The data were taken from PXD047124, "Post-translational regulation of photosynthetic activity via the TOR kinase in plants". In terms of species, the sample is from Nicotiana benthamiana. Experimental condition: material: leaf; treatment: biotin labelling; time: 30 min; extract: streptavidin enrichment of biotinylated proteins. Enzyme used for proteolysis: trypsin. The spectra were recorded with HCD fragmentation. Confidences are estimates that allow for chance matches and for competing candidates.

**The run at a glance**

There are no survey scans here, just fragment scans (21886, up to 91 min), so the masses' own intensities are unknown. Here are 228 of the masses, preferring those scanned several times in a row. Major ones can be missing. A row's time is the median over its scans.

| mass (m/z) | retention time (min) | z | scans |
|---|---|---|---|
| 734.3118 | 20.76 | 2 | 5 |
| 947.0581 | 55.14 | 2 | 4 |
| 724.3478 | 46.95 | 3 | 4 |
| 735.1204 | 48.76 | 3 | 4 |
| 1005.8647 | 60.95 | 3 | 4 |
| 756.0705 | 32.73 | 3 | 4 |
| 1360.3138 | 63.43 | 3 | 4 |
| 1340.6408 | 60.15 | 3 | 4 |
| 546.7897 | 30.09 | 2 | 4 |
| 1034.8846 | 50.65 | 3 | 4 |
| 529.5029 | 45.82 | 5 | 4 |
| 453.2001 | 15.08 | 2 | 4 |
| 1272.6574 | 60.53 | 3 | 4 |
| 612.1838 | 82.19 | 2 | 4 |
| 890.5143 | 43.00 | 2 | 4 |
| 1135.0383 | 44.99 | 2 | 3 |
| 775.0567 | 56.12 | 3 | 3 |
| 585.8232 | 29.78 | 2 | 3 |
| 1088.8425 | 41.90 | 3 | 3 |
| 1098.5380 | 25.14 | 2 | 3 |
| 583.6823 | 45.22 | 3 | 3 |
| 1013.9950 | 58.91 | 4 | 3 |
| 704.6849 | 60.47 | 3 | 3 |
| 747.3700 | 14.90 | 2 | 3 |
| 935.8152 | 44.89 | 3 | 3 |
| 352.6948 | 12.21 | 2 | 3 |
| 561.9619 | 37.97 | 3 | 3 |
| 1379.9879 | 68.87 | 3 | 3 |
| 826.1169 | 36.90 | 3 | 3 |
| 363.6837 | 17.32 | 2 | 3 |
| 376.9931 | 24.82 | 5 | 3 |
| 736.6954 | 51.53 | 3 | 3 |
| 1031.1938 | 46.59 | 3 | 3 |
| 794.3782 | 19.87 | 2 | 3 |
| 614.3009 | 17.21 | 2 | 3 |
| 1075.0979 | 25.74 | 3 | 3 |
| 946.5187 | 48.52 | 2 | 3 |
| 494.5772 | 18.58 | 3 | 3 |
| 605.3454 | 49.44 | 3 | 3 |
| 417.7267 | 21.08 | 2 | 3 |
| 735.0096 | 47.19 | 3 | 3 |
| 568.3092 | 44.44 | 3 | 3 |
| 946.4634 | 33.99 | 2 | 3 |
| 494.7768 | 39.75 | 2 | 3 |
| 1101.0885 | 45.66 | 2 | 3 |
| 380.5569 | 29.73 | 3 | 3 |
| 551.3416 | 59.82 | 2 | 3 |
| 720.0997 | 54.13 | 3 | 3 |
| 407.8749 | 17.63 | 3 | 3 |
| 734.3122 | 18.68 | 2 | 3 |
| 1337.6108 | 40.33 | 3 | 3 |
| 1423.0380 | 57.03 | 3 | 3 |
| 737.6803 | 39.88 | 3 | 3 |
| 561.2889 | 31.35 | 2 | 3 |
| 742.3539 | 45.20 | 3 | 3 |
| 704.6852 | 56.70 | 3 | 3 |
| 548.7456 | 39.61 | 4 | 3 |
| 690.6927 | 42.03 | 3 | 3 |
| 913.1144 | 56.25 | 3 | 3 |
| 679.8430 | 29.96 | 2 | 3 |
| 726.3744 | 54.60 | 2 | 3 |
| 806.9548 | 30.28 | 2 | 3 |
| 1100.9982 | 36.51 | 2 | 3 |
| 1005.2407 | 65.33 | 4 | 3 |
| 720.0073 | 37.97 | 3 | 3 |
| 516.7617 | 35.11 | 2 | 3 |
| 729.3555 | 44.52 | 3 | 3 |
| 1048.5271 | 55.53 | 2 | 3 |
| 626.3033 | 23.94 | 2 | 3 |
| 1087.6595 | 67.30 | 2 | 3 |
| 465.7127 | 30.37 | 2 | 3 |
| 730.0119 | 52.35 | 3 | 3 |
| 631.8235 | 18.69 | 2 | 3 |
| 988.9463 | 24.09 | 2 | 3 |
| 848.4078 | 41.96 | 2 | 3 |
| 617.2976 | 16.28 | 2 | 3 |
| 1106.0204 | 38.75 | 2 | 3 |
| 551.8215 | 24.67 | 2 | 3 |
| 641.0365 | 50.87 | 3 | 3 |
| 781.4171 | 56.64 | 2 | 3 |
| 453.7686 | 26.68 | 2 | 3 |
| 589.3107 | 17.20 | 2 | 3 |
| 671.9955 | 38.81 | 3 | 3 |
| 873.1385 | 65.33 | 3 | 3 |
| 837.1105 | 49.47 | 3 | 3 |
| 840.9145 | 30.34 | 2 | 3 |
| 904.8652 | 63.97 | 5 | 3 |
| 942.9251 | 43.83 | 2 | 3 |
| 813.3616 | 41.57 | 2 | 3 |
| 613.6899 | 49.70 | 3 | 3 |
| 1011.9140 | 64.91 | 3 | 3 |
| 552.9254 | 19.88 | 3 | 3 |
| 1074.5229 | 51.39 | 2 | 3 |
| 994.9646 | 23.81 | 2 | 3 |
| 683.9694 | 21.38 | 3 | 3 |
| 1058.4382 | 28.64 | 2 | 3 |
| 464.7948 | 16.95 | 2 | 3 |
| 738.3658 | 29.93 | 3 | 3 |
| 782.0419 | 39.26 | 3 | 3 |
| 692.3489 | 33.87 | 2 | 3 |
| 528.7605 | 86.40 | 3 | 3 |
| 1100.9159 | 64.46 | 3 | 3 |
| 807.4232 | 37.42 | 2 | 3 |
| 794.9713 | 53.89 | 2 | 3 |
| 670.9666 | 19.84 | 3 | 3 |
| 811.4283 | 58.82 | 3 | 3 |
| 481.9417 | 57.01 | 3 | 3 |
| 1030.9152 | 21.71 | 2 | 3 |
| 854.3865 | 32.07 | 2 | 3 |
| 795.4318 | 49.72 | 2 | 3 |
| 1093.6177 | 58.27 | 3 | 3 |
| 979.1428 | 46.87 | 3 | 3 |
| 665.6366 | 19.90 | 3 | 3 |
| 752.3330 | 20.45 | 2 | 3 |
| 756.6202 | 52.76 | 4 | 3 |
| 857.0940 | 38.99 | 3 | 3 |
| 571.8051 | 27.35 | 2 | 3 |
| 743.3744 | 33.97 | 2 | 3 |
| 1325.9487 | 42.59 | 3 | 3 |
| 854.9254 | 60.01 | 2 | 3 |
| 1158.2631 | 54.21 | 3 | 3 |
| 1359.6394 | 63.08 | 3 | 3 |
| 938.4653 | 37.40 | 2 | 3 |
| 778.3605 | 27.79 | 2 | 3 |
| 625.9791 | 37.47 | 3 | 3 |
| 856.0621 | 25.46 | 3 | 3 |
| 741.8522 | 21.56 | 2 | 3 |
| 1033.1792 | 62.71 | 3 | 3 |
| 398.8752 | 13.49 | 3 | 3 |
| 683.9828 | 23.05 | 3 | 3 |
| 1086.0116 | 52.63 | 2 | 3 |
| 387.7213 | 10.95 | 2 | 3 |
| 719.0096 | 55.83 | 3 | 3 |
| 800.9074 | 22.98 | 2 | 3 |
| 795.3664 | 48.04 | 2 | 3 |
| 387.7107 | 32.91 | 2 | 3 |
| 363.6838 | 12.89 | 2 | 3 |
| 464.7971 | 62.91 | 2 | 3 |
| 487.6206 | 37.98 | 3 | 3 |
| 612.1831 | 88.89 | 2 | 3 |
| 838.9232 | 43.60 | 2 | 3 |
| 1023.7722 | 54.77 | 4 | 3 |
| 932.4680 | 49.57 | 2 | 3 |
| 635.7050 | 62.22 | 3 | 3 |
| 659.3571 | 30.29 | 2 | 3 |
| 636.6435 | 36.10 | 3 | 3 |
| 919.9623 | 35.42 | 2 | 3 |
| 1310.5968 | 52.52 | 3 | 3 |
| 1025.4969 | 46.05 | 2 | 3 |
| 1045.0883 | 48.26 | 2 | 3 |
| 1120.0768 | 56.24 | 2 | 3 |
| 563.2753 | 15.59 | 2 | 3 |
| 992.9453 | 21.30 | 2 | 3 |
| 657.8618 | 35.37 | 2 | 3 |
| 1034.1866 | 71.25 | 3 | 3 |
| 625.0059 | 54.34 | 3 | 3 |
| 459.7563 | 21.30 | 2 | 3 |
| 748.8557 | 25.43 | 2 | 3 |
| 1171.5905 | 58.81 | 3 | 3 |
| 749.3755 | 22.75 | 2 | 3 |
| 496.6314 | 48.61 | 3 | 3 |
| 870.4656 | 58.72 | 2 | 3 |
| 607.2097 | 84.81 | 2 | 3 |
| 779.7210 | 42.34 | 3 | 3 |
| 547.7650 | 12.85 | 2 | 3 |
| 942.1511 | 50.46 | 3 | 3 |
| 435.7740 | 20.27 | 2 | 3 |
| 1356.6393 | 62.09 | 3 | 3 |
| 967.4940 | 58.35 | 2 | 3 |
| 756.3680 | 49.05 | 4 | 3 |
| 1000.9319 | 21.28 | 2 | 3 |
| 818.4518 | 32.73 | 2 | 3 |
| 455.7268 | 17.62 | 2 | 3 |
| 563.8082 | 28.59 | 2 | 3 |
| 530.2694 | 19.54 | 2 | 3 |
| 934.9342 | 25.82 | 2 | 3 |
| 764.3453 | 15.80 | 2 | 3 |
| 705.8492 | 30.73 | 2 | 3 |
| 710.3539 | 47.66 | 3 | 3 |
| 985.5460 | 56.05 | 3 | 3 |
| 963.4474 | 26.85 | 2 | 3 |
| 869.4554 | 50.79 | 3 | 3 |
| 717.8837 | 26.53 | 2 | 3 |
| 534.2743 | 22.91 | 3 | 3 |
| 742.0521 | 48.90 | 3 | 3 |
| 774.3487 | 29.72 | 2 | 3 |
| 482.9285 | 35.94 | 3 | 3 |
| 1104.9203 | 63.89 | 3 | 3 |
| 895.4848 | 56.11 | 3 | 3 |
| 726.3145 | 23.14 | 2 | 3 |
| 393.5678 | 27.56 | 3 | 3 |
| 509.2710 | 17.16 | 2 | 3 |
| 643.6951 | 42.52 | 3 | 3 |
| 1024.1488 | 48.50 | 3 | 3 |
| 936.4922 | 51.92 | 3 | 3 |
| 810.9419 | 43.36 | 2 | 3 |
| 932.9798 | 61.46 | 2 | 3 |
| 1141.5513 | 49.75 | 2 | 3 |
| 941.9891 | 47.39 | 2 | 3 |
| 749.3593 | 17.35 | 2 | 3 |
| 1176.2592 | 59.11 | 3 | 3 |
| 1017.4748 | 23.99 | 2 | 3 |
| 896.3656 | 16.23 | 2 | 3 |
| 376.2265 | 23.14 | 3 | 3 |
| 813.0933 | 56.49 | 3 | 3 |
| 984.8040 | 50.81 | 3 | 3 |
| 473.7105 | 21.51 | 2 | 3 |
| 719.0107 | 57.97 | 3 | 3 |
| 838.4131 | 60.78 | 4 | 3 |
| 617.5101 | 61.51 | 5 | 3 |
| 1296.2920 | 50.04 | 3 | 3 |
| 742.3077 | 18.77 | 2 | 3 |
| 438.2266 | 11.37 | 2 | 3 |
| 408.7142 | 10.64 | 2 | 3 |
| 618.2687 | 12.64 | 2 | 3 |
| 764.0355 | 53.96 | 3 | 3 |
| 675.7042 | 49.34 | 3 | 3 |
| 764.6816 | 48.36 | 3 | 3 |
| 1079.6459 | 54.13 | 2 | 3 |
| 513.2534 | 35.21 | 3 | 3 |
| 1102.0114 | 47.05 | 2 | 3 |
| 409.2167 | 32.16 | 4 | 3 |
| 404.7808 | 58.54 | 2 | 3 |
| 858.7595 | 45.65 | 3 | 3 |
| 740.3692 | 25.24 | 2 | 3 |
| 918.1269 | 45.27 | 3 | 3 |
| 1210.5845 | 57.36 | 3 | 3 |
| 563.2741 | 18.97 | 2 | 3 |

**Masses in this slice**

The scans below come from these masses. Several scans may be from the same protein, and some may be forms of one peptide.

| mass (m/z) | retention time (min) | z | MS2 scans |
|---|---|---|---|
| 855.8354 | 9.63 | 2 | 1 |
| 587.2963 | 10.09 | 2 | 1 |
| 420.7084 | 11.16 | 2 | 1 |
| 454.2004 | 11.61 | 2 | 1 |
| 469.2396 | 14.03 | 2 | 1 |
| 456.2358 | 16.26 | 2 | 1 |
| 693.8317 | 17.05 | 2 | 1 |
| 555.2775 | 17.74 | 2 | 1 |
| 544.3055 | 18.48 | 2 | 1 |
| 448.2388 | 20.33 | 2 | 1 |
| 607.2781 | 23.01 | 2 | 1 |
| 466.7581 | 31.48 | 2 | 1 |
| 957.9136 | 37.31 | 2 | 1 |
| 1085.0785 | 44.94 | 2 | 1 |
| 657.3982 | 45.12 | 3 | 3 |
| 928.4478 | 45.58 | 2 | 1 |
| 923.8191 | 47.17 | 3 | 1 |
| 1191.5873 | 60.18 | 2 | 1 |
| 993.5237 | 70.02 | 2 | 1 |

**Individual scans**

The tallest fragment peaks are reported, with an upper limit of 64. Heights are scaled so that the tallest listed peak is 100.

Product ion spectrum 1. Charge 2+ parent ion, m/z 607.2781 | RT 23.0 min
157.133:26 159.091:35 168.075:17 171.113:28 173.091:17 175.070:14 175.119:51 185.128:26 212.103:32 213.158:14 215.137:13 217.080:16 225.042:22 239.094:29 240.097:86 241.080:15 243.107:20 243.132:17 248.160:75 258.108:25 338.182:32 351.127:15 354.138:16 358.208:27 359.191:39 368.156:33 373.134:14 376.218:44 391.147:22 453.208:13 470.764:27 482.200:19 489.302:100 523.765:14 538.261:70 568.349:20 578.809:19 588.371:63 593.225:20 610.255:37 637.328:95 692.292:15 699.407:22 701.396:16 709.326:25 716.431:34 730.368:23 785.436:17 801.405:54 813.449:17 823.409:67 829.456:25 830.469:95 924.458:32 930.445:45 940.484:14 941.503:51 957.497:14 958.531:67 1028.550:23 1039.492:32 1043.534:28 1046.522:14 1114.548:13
What it could be:
- SSDTWVAEYR (0.99)
From: Protein TIC 55, chloroplastic (LOC104221378, A0A1U7VWH9, Nicotiana sylvestris)
Fragment ions: y5 at 637.328, y4 at 538.261, y6 at 823.409, y1 at 175.119, Imm-W at 159.091, y7 at 924.458, y2 at 338.182, y8 at 1039.492, b4 at 391.147, b2 at 175.070, b4-H2O at 373.134

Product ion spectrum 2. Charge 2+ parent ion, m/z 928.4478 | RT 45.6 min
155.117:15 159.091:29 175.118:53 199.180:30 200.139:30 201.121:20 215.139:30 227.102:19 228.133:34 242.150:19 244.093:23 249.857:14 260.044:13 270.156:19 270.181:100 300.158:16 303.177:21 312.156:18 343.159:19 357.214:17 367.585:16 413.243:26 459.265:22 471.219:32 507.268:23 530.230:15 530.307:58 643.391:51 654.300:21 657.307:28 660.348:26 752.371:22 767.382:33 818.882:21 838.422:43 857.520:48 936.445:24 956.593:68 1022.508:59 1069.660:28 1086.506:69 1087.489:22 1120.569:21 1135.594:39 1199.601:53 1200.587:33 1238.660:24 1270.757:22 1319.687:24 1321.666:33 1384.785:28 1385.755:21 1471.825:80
What it could be:
- LNDQWLTM[+15.9949]ALM[+15.9949]GGFAR (0.99)
From: ATP synthase epsilon chain, chloroplastic (atpE, Q3C1J6, Nicotiana sylvestris)
Fragment ions: y10 at 1086.506, y10-CH4SO at 1022.508, y1 at 175.118, y11 at 1199.601, y8 at 838.422, y11-CH4SO at 1135.594, b2 at 228.133, y7 at 767.382, y12-CH4SO at 1321.666, b4 at 471.219, a2 at 200.139, Imm-W at 159.091, b5 at 657.307, y5 at 507.268, b6-H2O at 752.371, y6 at 654.300, b3 at 343.159

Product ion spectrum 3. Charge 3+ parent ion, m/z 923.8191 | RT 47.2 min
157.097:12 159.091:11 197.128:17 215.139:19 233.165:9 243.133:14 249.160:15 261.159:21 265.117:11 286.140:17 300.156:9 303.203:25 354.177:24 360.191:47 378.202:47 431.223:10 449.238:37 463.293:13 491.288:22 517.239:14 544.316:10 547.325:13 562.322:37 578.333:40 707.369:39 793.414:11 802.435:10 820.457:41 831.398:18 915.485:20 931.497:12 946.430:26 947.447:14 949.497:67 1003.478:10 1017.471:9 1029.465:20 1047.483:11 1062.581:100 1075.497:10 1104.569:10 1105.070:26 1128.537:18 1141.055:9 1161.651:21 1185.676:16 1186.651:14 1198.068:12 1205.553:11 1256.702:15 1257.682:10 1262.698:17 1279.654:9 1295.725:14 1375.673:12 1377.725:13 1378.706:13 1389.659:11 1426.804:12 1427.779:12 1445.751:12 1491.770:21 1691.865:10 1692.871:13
What it could be:
- ITYIAPAGQYSLNDTVLELEFQGVK (0.99)
From: a variant or close relative of V-type proton ATPase catalytic subunit A (LOC107809443, A0A1S4BL36, Nicotiana tabacum)
Fragment ions: y9 at 1062.581, y8 at 949.497, b3-H2O at 360.191, b3 at 378.202, y7 at 820.457, y5 at 578.333, y6 at 707.369, int. TYIA at 449.238, b5 at 562.322, y20^2+ isotope at 1105.070, y3 at 303.203, int. PAGQ at 354.177, b4 at 491.288, y13 at 1491.770, y10 at 1161.651, b9 at 915.485, b2 at 215.139, b2-H2O at 197.128, y11 at 1262.698, int. PAGQY at 517.239, int. LE at 243.133, y12 at 1377.725, a4 at 463.293, int. GV at 157.097, int. TY at 265.117, y20^2+ at 1104.569, b5-H2O at 544.316

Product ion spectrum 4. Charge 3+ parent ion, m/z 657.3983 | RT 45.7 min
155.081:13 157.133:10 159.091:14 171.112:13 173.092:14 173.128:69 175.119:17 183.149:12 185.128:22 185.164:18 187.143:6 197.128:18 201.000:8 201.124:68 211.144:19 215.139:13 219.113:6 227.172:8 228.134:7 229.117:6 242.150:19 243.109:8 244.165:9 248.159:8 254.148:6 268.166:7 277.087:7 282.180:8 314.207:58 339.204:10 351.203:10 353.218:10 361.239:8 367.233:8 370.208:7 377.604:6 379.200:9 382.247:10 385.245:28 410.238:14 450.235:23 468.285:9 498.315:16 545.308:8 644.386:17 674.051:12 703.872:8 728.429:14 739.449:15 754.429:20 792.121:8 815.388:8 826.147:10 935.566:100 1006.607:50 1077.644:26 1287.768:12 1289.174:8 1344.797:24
What it could be:
- SLLALQGPLAAPVLQHLTK (0.99)
From: Aminomethyltransferase (LOC104231511, A0A1U7X8P5, Nicotiana sylvestris)
Fragment ions: y8 at 935.566, a2 at 173.128, b2 at 201.124, b3 at 314.207, y9 at 1006.607, b4 at 385.245, y10 at 1077.644, y13 at 1344.797, int. LA at 185.128, int. PL at 211.144, int. LQ at 242.150, int. PV at 197.128, y12^2+ at 644.386, y6 at 739.449, y14-NH3^2+ at 728.429, int. GP at 155.081, int. LT at 215.139, y12 at 1287.768, int. PL-CO at 183.149, int. PLAA at 353.218, int. GPLA at 339.204, int. LA-CO at 157.133, y8^2+ at 468.285, b4-H2O at 367.233, int. PLA at 282.180, y3 at 361.239, y2 at 248.159, int. ALQG at 370.208, int. GPL at 268.166, int. LT-CO at 187.143

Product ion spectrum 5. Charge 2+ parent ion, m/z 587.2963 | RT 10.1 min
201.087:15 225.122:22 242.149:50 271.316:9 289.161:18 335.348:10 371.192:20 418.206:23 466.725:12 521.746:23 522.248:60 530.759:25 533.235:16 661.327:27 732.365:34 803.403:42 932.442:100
What it could be:
- IQEAAKDENR (0.99)
From: Methylenetetrahydrofolate reductase (LOC104221026, A0A1U7W7S0, Nicotiana sylvestris)
Fragment ions: y8 at 932.442, y9-NH3^2+ at 522.248, b2 at 242.149, y7 at 803.403, y6 at 732.365, y5 at 661.327, y9^2+ at 530.759, y9-H2O^2+ at 521.746, y3 at 418.206, b2-NH3 at 225.122, b3 at 371.192, y2 at 289.161, y4 at 533.235, int. EA at 201.087, y8^2+ at 466.725

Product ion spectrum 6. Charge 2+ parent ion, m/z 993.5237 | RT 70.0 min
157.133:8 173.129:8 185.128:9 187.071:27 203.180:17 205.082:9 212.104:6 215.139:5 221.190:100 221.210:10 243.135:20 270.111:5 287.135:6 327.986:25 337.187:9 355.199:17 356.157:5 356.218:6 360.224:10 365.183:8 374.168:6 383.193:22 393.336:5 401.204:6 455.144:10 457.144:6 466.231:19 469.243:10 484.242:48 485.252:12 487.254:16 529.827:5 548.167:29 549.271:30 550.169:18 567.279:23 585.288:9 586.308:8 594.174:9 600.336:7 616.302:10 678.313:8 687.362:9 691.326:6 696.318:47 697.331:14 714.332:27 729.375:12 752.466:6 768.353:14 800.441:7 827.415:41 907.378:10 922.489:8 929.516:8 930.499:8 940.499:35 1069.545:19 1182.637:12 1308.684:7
What it could be:
- [-17.0265]-QASITTELIEIISGASALEG (0.90)
From: ATP synthase subunit gamma (LOC104216179, A0A1U7VDR5, Nicotiana sylvestris)
Fragment ions: b5 at 484.242, b7-H2O at 696.318, b8 at 827.415, b9 at 940.499, b7 at 714.332, y2-H2O at 187.071, b6-H2O at 567.279, b4 at 383.193, int. EL at 243.135, b5-H2O at 466.231, b10 at 1069.545, a4 at 355.199, b11 at 1182.637, b6 at 585.288, y2 at 205.082, int. AL at 185.128, b9-H2O at 922.489, b4-H2O at 365.183, int. AL-CO at 157.133, int. GASA at 287.135, y8 at 691.326, int. ELI at 356.218, int. SALE at 401.204, b3 at 270.111, int. IT at 215.139

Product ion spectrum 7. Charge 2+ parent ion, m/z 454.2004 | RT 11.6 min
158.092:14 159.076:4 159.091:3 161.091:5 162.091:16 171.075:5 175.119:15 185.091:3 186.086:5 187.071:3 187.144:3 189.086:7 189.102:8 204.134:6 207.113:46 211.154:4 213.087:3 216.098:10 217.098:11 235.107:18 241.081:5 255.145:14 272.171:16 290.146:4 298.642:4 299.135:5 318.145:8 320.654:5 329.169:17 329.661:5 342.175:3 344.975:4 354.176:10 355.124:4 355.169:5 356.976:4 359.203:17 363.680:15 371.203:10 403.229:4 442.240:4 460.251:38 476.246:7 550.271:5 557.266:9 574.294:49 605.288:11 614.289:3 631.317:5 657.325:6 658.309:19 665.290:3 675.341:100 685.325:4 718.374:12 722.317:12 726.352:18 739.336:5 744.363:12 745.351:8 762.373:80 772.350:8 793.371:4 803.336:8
What it could be:
- NAGDM[+15.9949]LDR (0.90)
From: ATP synthase subunit gamma (LOC104216179, A0A1U7VDR5, Nicotiana sylvestris)
Fragment ions: y1 at 175.119, a2 at 158.092, y6 at 722.317, y4 at 550.271, b2 at 186.086, y3 at 403.229, y2 at 290.146, y5 at 665.290

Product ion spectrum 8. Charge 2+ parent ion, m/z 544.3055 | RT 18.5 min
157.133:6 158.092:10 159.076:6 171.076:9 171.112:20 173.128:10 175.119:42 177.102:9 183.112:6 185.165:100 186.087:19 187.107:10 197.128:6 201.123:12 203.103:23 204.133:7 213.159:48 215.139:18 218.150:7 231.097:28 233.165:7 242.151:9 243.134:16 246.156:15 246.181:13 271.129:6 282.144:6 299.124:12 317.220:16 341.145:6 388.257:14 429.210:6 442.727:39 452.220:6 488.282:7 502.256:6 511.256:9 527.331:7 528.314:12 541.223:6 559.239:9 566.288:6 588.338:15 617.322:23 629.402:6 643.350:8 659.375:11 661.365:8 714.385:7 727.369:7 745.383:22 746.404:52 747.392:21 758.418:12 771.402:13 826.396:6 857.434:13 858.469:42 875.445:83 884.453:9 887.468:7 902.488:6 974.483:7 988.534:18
What it could be:
- VLESAAEAVAK (0.99)
From: AP-4 complex subunit epsilon (LOC104229978, A0A1U7X3G4, Nicotiana sylvestris)
Fragment ions: a2 at 185.165, y9 at 875.445, y8 at 746.404, b2 at 213.159, y10 at 988.534, y3 at 317.220, y6 at 588.338, y4 at 388.257, y9-H2O at 857.434, y2-NH3 at 201.123, y7 at 659.375, int. AVA at 242.151, y2 at 218.150

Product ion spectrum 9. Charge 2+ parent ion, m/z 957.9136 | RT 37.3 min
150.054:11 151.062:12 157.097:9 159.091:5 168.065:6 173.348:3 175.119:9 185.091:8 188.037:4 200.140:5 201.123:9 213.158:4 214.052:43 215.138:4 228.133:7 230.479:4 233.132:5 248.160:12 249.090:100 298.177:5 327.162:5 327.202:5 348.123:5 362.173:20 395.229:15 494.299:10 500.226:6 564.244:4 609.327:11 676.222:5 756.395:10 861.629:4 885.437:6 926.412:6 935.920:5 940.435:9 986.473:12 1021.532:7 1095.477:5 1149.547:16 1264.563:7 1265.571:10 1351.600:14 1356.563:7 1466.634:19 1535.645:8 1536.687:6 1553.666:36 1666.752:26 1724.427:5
What it could be:
- TM[+15.9949]ISDSDYTEFDVFTK (0.90)
From: 60S ribosomal protein L4-1-like (LOC104247289, A0A1U7YQQ1, Nicotiana sylvestris)
Fragment ions: b2 at 249.090, y13 at 1553.666, y14 at 1666.752, b3 at 362.173, y12 at 1466.634, y9 at 1149.547, y3 at 395.229, y11 at 1351.600, y2 at 248.160, y8 at 986.473, y5 at 609.327, y4 at 494.299, y6 at 756.395, y10 isotope at 1265.571, int. IS at 201.123, b2-CH4SO at 185.091, y13-H2O at 1535.645, y10 at 1264.563, y7 at 885.437, b3-CH4SO at 298.177

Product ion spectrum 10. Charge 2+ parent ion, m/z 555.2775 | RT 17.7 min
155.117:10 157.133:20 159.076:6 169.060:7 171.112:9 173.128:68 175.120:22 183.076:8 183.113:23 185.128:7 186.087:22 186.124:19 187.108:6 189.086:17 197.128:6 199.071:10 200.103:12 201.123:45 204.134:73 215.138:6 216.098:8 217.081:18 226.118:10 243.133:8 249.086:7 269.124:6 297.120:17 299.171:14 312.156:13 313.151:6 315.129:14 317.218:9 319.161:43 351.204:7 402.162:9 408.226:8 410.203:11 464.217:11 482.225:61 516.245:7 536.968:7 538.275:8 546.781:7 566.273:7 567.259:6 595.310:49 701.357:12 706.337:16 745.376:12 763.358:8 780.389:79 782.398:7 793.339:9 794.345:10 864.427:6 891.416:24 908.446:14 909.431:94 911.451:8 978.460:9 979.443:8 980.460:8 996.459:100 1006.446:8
What it could be:
- LSEGQLYDGK (0.99)
From: Protein TIC 55, chloroplastic (LOC104221378, A0A1U7VWH9, Nicotiana sylvestris)
Fragment ions: y9 at 996.459, y8 at 909.431, y7 at 780.389, y2 at 204.134, a2 at 173.128, y4 at 482.225, y5 at 595.310, b2 at 201.123, y3 at 319.161, y8-H2O at 891.416, b2-H2O at 183.113, int. GQ at 186.087, y2-H2O at 186.124, int. SE at 217.081, int. EGQ-H2O at 297.120, int. SE-CO at 189.086, y6-NH3 at 706.337, int. EGQ at 315.129, int. GQL at 299.171, b3-H2O at 312.156, y4-H2O at 464.217, int. SE-H2O at 199.071, y9-H2O at 978.460, int. SEGQ at 402.162, y9-NH3 at 979.443, y7-NH3 at 763.358, y2-NH3 at 187.108

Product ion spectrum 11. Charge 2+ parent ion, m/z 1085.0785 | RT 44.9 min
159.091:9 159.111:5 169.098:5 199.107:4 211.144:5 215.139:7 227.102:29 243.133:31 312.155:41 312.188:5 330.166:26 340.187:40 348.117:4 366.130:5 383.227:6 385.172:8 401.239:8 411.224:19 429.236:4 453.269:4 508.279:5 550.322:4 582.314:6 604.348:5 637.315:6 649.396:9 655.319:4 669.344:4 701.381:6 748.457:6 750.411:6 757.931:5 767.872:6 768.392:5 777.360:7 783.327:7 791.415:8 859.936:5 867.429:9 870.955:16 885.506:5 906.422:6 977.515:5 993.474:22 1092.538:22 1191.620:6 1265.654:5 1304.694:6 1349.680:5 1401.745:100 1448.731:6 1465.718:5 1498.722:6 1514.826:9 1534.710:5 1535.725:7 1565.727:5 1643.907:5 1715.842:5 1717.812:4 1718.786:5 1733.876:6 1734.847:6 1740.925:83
What it could be:
- IESVPELPLVVSDSVESIEK (0.99)
From: 60S ribosomal protein L4-1-like (LOC104247289, A0A1U7YQQ1, Nicotiana sylvestris)
Fragment ions: y13 at 1401.745, y16 at 1740.925, b3-H2O at 312.155, int. PEL at 340.187, b2 at 243.133, int. PE at 227.102, b3 at 330.166, y9 at 993.474, y10 at 1092.538, b4-H2O at 411.224, y16^2+ at 870.955, int. PELPLV at 649.396, y14 at 1514.826, a4 at 401.239, y7 at 791.415, a2 at 215.139, y12 at 1304.694, y13^2+ at 701.381, b6-H2O at 637.315, y11 at 1191.620, b7-H2O at 750.411, int. LP at 211.144, b5-H2O at 508.279, y14^2+ at 757.931, b4 at 429.236, int. PE-CO at 199.107, int. PELPL at 550.322, int. ELPL at 453.269, b6 at 655.319

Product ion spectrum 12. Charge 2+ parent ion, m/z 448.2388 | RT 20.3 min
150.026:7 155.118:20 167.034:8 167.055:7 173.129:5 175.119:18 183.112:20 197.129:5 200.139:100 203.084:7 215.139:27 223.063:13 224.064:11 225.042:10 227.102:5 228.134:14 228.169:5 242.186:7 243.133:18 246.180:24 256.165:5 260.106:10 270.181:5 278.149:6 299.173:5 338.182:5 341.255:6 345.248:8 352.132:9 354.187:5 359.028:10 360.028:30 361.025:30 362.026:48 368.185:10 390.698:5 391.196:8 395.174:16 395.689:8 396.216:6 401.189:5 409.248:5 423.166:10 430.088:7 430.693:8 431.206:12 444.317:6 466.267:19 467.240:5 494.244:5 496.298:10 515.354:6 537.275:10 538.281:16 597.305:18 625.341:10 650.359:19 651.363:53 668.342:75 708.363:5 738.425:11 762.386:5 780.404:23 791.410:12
What it could be:
- NIAMGYVK (0.98)
From: Aminomethyltransferase (LOC104231511, A0A1U7X8P5, Nicotiana sylvestris)
Fragment ions: a2 at 200.139, y6 at 668.342, y2 at 246.180, y4 at 466.267, y5 at 597.305, b2 at 228.134, int. AMG at 260.106, int. AMGY at 423.166, int. MGY at 352.132, y3 at 409.248, b3 at 299.173, y2-H2O at 228.169

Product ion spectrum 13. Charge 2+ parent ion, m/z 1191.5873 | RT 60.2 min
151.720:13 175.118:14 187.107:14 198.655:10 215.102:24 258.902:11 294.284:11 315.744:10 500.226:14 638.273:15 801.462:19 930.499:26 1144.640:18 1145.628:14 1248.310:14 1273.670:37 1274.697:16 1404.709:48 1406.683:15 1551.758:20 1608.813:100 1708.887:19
What it could be:
- DVLDGSSVGFMETLENSLAQLR at M+1 (0.90)
From: 2,3-bisphosphoglycerate-independent phosphoglycerate mutase (P35494, Nicotiana tabacum)
Fragment ions: y14 at 1608.813, y12 at 1404.709, y11 at 1273.670, y8 at 930.499, b2 at 215.102, y13 at 1551.758, y7 at 801.462, y10 at 1144.640, y1 at 175.118, b5 at 500.226, a2 at 187.107

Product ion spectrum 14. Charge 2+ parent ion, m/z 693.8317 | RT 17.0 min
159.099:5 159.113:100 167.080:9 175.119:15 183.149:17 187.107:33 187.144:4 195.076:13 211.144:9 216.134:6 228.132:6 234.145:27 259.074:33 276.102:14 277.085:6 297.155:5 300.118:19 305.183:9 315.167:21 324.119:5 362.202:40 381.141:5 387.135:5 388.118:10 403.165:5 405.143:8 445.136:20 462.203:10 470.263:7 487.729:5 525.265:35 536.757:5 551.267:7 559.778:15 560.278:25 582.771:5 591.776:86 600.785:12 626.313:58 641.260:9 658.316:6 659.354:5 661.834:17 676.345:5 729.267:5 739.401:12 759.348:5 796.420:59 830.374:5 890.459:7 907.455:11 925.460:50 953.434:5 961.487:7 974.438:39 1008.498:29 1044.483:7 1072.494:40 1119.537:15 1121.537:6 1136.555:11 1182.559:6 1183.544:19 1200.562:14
What it could be:
- SVQM[+15.9949]EGLTYGASK (0.99)
From: Elongation factor 1-delta 1-like isoform X1 (LOC104238113, A0A1U7XW19, Nicotiana sylvestris)
Fragment ions: a2 at 159.113, y11-H2O^2+ at 591.776, y8 at 796.420, y6 at 626.313, y9 at 925.460, y4 at 362.202, y10 at 1072.494, y5 at 525.265, int. M[+15.9949]E-H2O at 259.074, b2 at 187.107, y10-CH4SO at 1008.498, y2 at 234.145, b3 at 315.167, y11-NH3 at 1183.544, prec-CH4SO^2+ at 661.834, int. QM[+15.9949] at 276.102, y11 at 1200.562, y7 at 739.401, y11^2+ at 600.785, y11-CH4SO at 1136.555, y9-H2O at 907.455, b4 at 462.203, y3 at 305.183, int. QM[+15.9949]E at 405.143, y11-H2O at 1182.559, int. VQ at 228.132, y2-H2O at 216.134, int. M[+15.9949]E at 277.085, int. QM[+15.9949]E-H2O at 387.135, b3-H2O at 297.155, y10^2+ at 536.757

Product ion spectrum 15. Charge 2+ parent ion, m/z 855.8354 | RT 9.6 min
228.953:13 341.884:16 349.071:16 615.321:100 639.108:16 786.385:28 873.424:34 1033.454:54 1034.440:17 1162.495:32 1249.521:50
What it could be:
- DDSGSSEC[+57.0215]SGNPNQTR (0.90)
From: UDP-glucose 4,6-dehydratase (LOC104226119, A0A1U7W8H4, Nicotiana sylvestris)
Fragment ions: y5 at 615.321, y9 at 1033.454, y11 at 1249.521, y8 at 873.424, y10 at 1162.495, y7 at 786.385

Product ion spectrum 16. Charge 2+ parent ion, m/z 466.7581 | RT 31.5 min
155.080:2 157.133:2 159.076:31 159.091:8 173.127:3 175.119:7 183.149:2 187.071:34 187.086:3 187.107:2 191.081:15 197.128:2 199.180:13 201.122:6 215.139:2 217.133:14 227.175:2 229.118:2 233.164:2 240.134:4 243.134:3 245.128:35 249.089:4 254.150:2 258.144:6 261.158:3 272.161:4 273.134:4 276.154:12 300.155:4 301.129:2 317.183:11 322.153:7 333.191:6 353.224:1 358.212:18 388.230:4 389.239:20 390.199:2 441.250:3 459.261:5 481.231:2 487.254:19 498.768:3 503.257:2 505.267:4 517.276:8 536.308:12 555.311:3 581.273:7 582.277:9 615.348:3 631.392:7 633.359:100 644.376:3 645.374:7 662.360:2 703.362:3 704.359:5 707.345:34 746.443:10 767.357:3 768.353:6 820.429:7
What it could be:
- DAIPFLEK (0.99)
From: Aminomethyltransferase (LOC104231511, A0A1U7X8P5, Nicotiana sylvestris)
Fragment ions: y5 at 633.359, int. PF at 245.128, b2 at 187.071, a2 at 159.076, y3 at 389.239, int. PFLE at 487.254, int. IPF at 358.212, int. PF-CO at 217.133, y4 at 536.308, y2 at 276.154, y5^2+ at 317.183, y6 at 746.443, y2-H2O at 258.144, b3 at 300.155, a3 at 272.161, y5-H2O at 615.348, int. FL at 261.158, int. LE at 243.134, int. FL-CO at 233.164, int. LE-CO at 215.139, int. FLE at 390.199

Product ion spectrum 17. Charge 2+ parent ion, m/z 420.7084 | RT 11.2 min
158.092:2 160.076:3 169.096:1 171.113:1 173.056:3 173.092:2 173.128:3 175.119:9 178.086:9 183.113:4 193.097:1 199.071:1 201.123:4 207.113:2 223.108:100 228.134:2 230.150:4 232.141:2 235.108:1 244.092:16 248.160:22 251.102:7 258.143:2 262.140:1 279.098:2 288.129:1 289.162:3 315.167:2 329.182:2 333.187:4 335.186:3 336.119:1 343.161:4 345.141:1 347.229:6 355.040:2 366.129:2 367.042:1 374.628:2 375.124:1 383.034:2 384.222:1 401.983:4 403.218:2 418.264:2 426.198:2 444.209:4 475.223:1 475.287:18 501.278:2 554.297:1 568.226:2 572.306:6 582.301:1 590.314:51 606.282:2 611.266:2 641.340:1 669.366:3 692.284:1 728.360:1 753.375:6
What it could be:
- SYDGAVTK (0.99)
From: Aminomethyltransferase (LOC104231511, A0A1U7X8P5, Nicotiana sylvestris)
Fragment ions: a2 at 223.108, y6 at 590.314, y2 at 248.160, y5 at 475.287, int. DGA at 244.092, b2 at 251.102, y6-H2O at 572.306, y7 at 753.375, y3 at 347.229, int. DGAV at 343.161, y4-NH3^2+ at 201.123, y2-H2O at 230.150, int. DG at 173.056, b3 at 366.129, y4 at 418.264, int. GAVT at 329.182, int. YD at 279.098, int. GAV at 228.134, int. YDG at 336.119, int. AV at 171.113

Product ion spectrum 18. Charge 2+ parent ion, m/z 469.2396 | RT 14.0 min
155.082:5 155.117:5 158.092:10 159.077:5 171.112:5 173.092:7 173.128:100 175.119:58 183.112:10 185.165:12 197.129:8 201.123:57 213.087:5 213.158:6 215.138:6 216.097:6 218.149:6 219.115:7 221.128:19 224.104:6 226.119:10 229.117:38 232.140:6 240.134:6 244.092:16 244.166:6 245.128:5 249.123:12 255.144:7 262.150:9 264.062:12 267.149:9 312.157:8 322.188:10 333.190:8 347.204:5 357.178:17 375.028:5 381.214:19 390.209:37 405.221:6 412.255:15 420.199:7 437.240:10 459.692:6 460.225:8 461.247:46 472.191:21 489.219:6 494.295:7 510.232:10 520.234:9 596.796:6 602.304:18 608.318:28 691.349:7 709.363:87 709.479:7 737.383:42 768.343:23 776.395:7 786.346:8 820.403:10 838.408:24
What it could be:
- VETFAGASR (0.99)
From: proline--tRNA ligase (LOC104236076, A0A1U7XF00, Nicotiana sylvestris)
Fragment ions: y7 at 709.363, y1 at 175.119, a2 at 201.123, y5 at 461.247, b2 at 229.117, y4 at 390.209, y6 at 608.318, y8 at 838.408, int. TF-CO at 221.128, int. TF at 249.123, y1-NH3 at 158.092, y8-H2O at 820.403, y2 at 262.150, y3 at 333.190, b3-H2O at 312.157, y7-H2O at 691.349, int. FA at 219.115, int. GAS at 216.097, int. AS at 159.077, y2-NH3 at 245.128

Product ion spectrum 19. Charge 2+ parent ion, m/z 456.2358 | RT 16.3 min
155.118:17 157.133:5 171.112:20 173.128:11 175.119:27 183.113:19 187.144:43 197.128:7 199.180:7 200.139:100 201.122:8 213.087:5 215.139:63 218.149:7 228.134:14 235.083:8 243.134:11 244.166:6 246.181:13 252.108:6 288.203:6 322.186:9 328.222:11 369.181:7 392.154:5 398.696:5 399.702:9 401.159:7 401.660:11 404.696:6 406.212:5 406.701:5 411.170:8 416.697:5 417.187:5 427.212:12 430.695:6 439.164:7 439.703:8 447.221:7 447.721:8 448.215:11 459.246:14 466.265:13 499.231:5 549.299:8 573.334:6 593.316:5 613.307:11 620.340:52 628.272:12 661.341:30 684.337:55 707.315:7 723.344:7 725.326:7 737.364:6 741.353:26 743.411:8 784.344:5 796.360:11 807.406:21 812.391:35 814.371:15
Against scan 12, this peptide measures about 15.99 Da heavier. Recurring here: that scan's b2, y2 and y4. Moved by the same mass: scan 12's y5 to 613.307, y6 to 684.337.
What it could be:
- NIAM[+15.9949]GYVK (0.99)
From: Aminomethyltransferase (LOC104231511, A0A1U7X8P5, Nicotiana sylvestris)
Fragment ions: a2 at 200.139, y6 at 684.337, y6-CH4SO at 620.340, b2 at 228.134, y4 at 466.265, y2 at 246.181, y5 at 613.307, y5-CH4SO at 549.299, prec-NH3^2+ at 447.721, int. AM[+15.9949]GY at 439.164

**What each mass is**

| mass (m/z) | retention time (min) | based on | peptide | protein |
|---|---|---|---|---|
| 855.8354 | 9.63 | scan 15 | DDSGSSEC[+57.0215]SGNPNQTR | UDP-glucose 4,6-dehydratase (A0A1U7W8H4) |
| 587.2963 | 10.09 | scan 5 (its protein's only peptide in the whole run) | IQEAAKDENR | Methylenetetrahydrofolate reductase (A0A1U7W7S0) (rests on one peptide) |
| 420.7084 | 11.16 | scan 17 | SYDGAVTK | Aminomethyltransferase (A0A1U7X8P5) |
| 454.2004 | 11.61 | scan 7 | NAGDM[+15.9949]LDR | ATP synthase subunit gamma (A0A1U7VDR5) |
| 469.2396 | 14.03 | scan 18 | VETFAGASR | proline--tRNA ligase (A0A1U7XF00) |
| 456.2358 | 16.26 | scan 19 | NIAM[+15.9949]GYVK | Aminomethyltransferase (A0A1U7X8P5) |
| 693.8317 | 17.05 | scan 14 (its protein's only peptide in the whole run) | SVQM[+15.9949]EGLTYGASK | Elongation factor 1-delta 1-like isoform X1 (A0A1U7XW19) (rests on one peptide) |
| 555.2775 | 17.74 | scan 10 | LSEGQLYDGK | Protein TIC 55, chloroplastic (A0A1U7VWH9) |
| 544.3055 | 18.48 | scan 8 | VLESAAEAVAK | AP-4 complex subunit epsilon (A0A1U7X3G4) |
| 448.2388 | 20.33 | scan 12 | NIAMGYVK | Aminomethyltransferase (A0A1U7X8P5) |
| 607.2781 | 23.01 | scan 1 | SSDTWVAEYR | Protein TIC 55, chloroplastic (A0A1U7VWH9) |
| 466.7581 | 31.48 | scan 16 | DAIPFLEK | Aminomethyltransferase (A0A1U7X8P5) |
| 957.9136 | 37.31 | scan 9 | TM[+15.9949]ISDSDYTEFDVFTK | 60S ribosomal protein L4-1-like (A0A1U7YQQ1) |
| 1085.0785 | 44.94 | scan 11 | IESVPELPLVVSDSVESIEK | 60S ribosomal protein L4-1-like (A0A1U7YQQ1) |
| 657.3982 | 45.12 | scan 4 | SLLALQGPLAAPVLQHLTK | Aminomethyltransferase (A0A1U7X8P5) |
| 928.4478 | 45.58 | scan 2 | LNDQWLTM[+15.9949]ALM[+15.9949]GGFAR | atpE |
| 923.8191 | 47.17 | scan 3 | ITYIAPAGQYSLNDTVLELEFQGVK | a variant or close relative of V-type proton ATPase catalytic subunit A (A0A1S4BL36) |
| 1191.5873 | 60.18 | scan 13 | DVLDGSSVGFMETLENSLAQLR at M+1 | 2,3-bisphosphoglycerate-independent phosphoglycerate mutase (P35494) |
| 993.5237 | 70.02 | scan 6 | [-17.0265]-QASITTELIEIISGASALEG | ATP synthase subunit gamma (A0A1U7VDR5) |

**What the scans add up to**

- Scans 1 and 10: 2 peptides of Protein TIC 55, chloroplastic (LOC104221378, A0A1U7VWH9, Nicotiana sylvestris). These scans cover residues 150-159 and 408-417 of its 557 residues.
- Scans 4, 12, 16, 17 and 19: 4 peptides of Aminomethyltransferase (LOC104231511, A0A1U7X8P5, Nicotiana sylvestris). These scans cover residues 95-102, 181-199, 363-370 and 388-395 of its 406 residues.
- Scans 6 and 7: 2 peptides of ATP synthase subunit gamma (LOC104216179, A0A1U7VDR5, Nicotiana sylvestris). These scans cover residues 288-295 and 305-324 of its 324 residues.
- Scans 9 and 11: 2 peptides of 60S ribosomal protein L4-1-like (LOC104247289, A0A1U7YQQ1, Nicotiana sylvestris). These scans cover residues 148-167 and 384-399 of its 405 residues.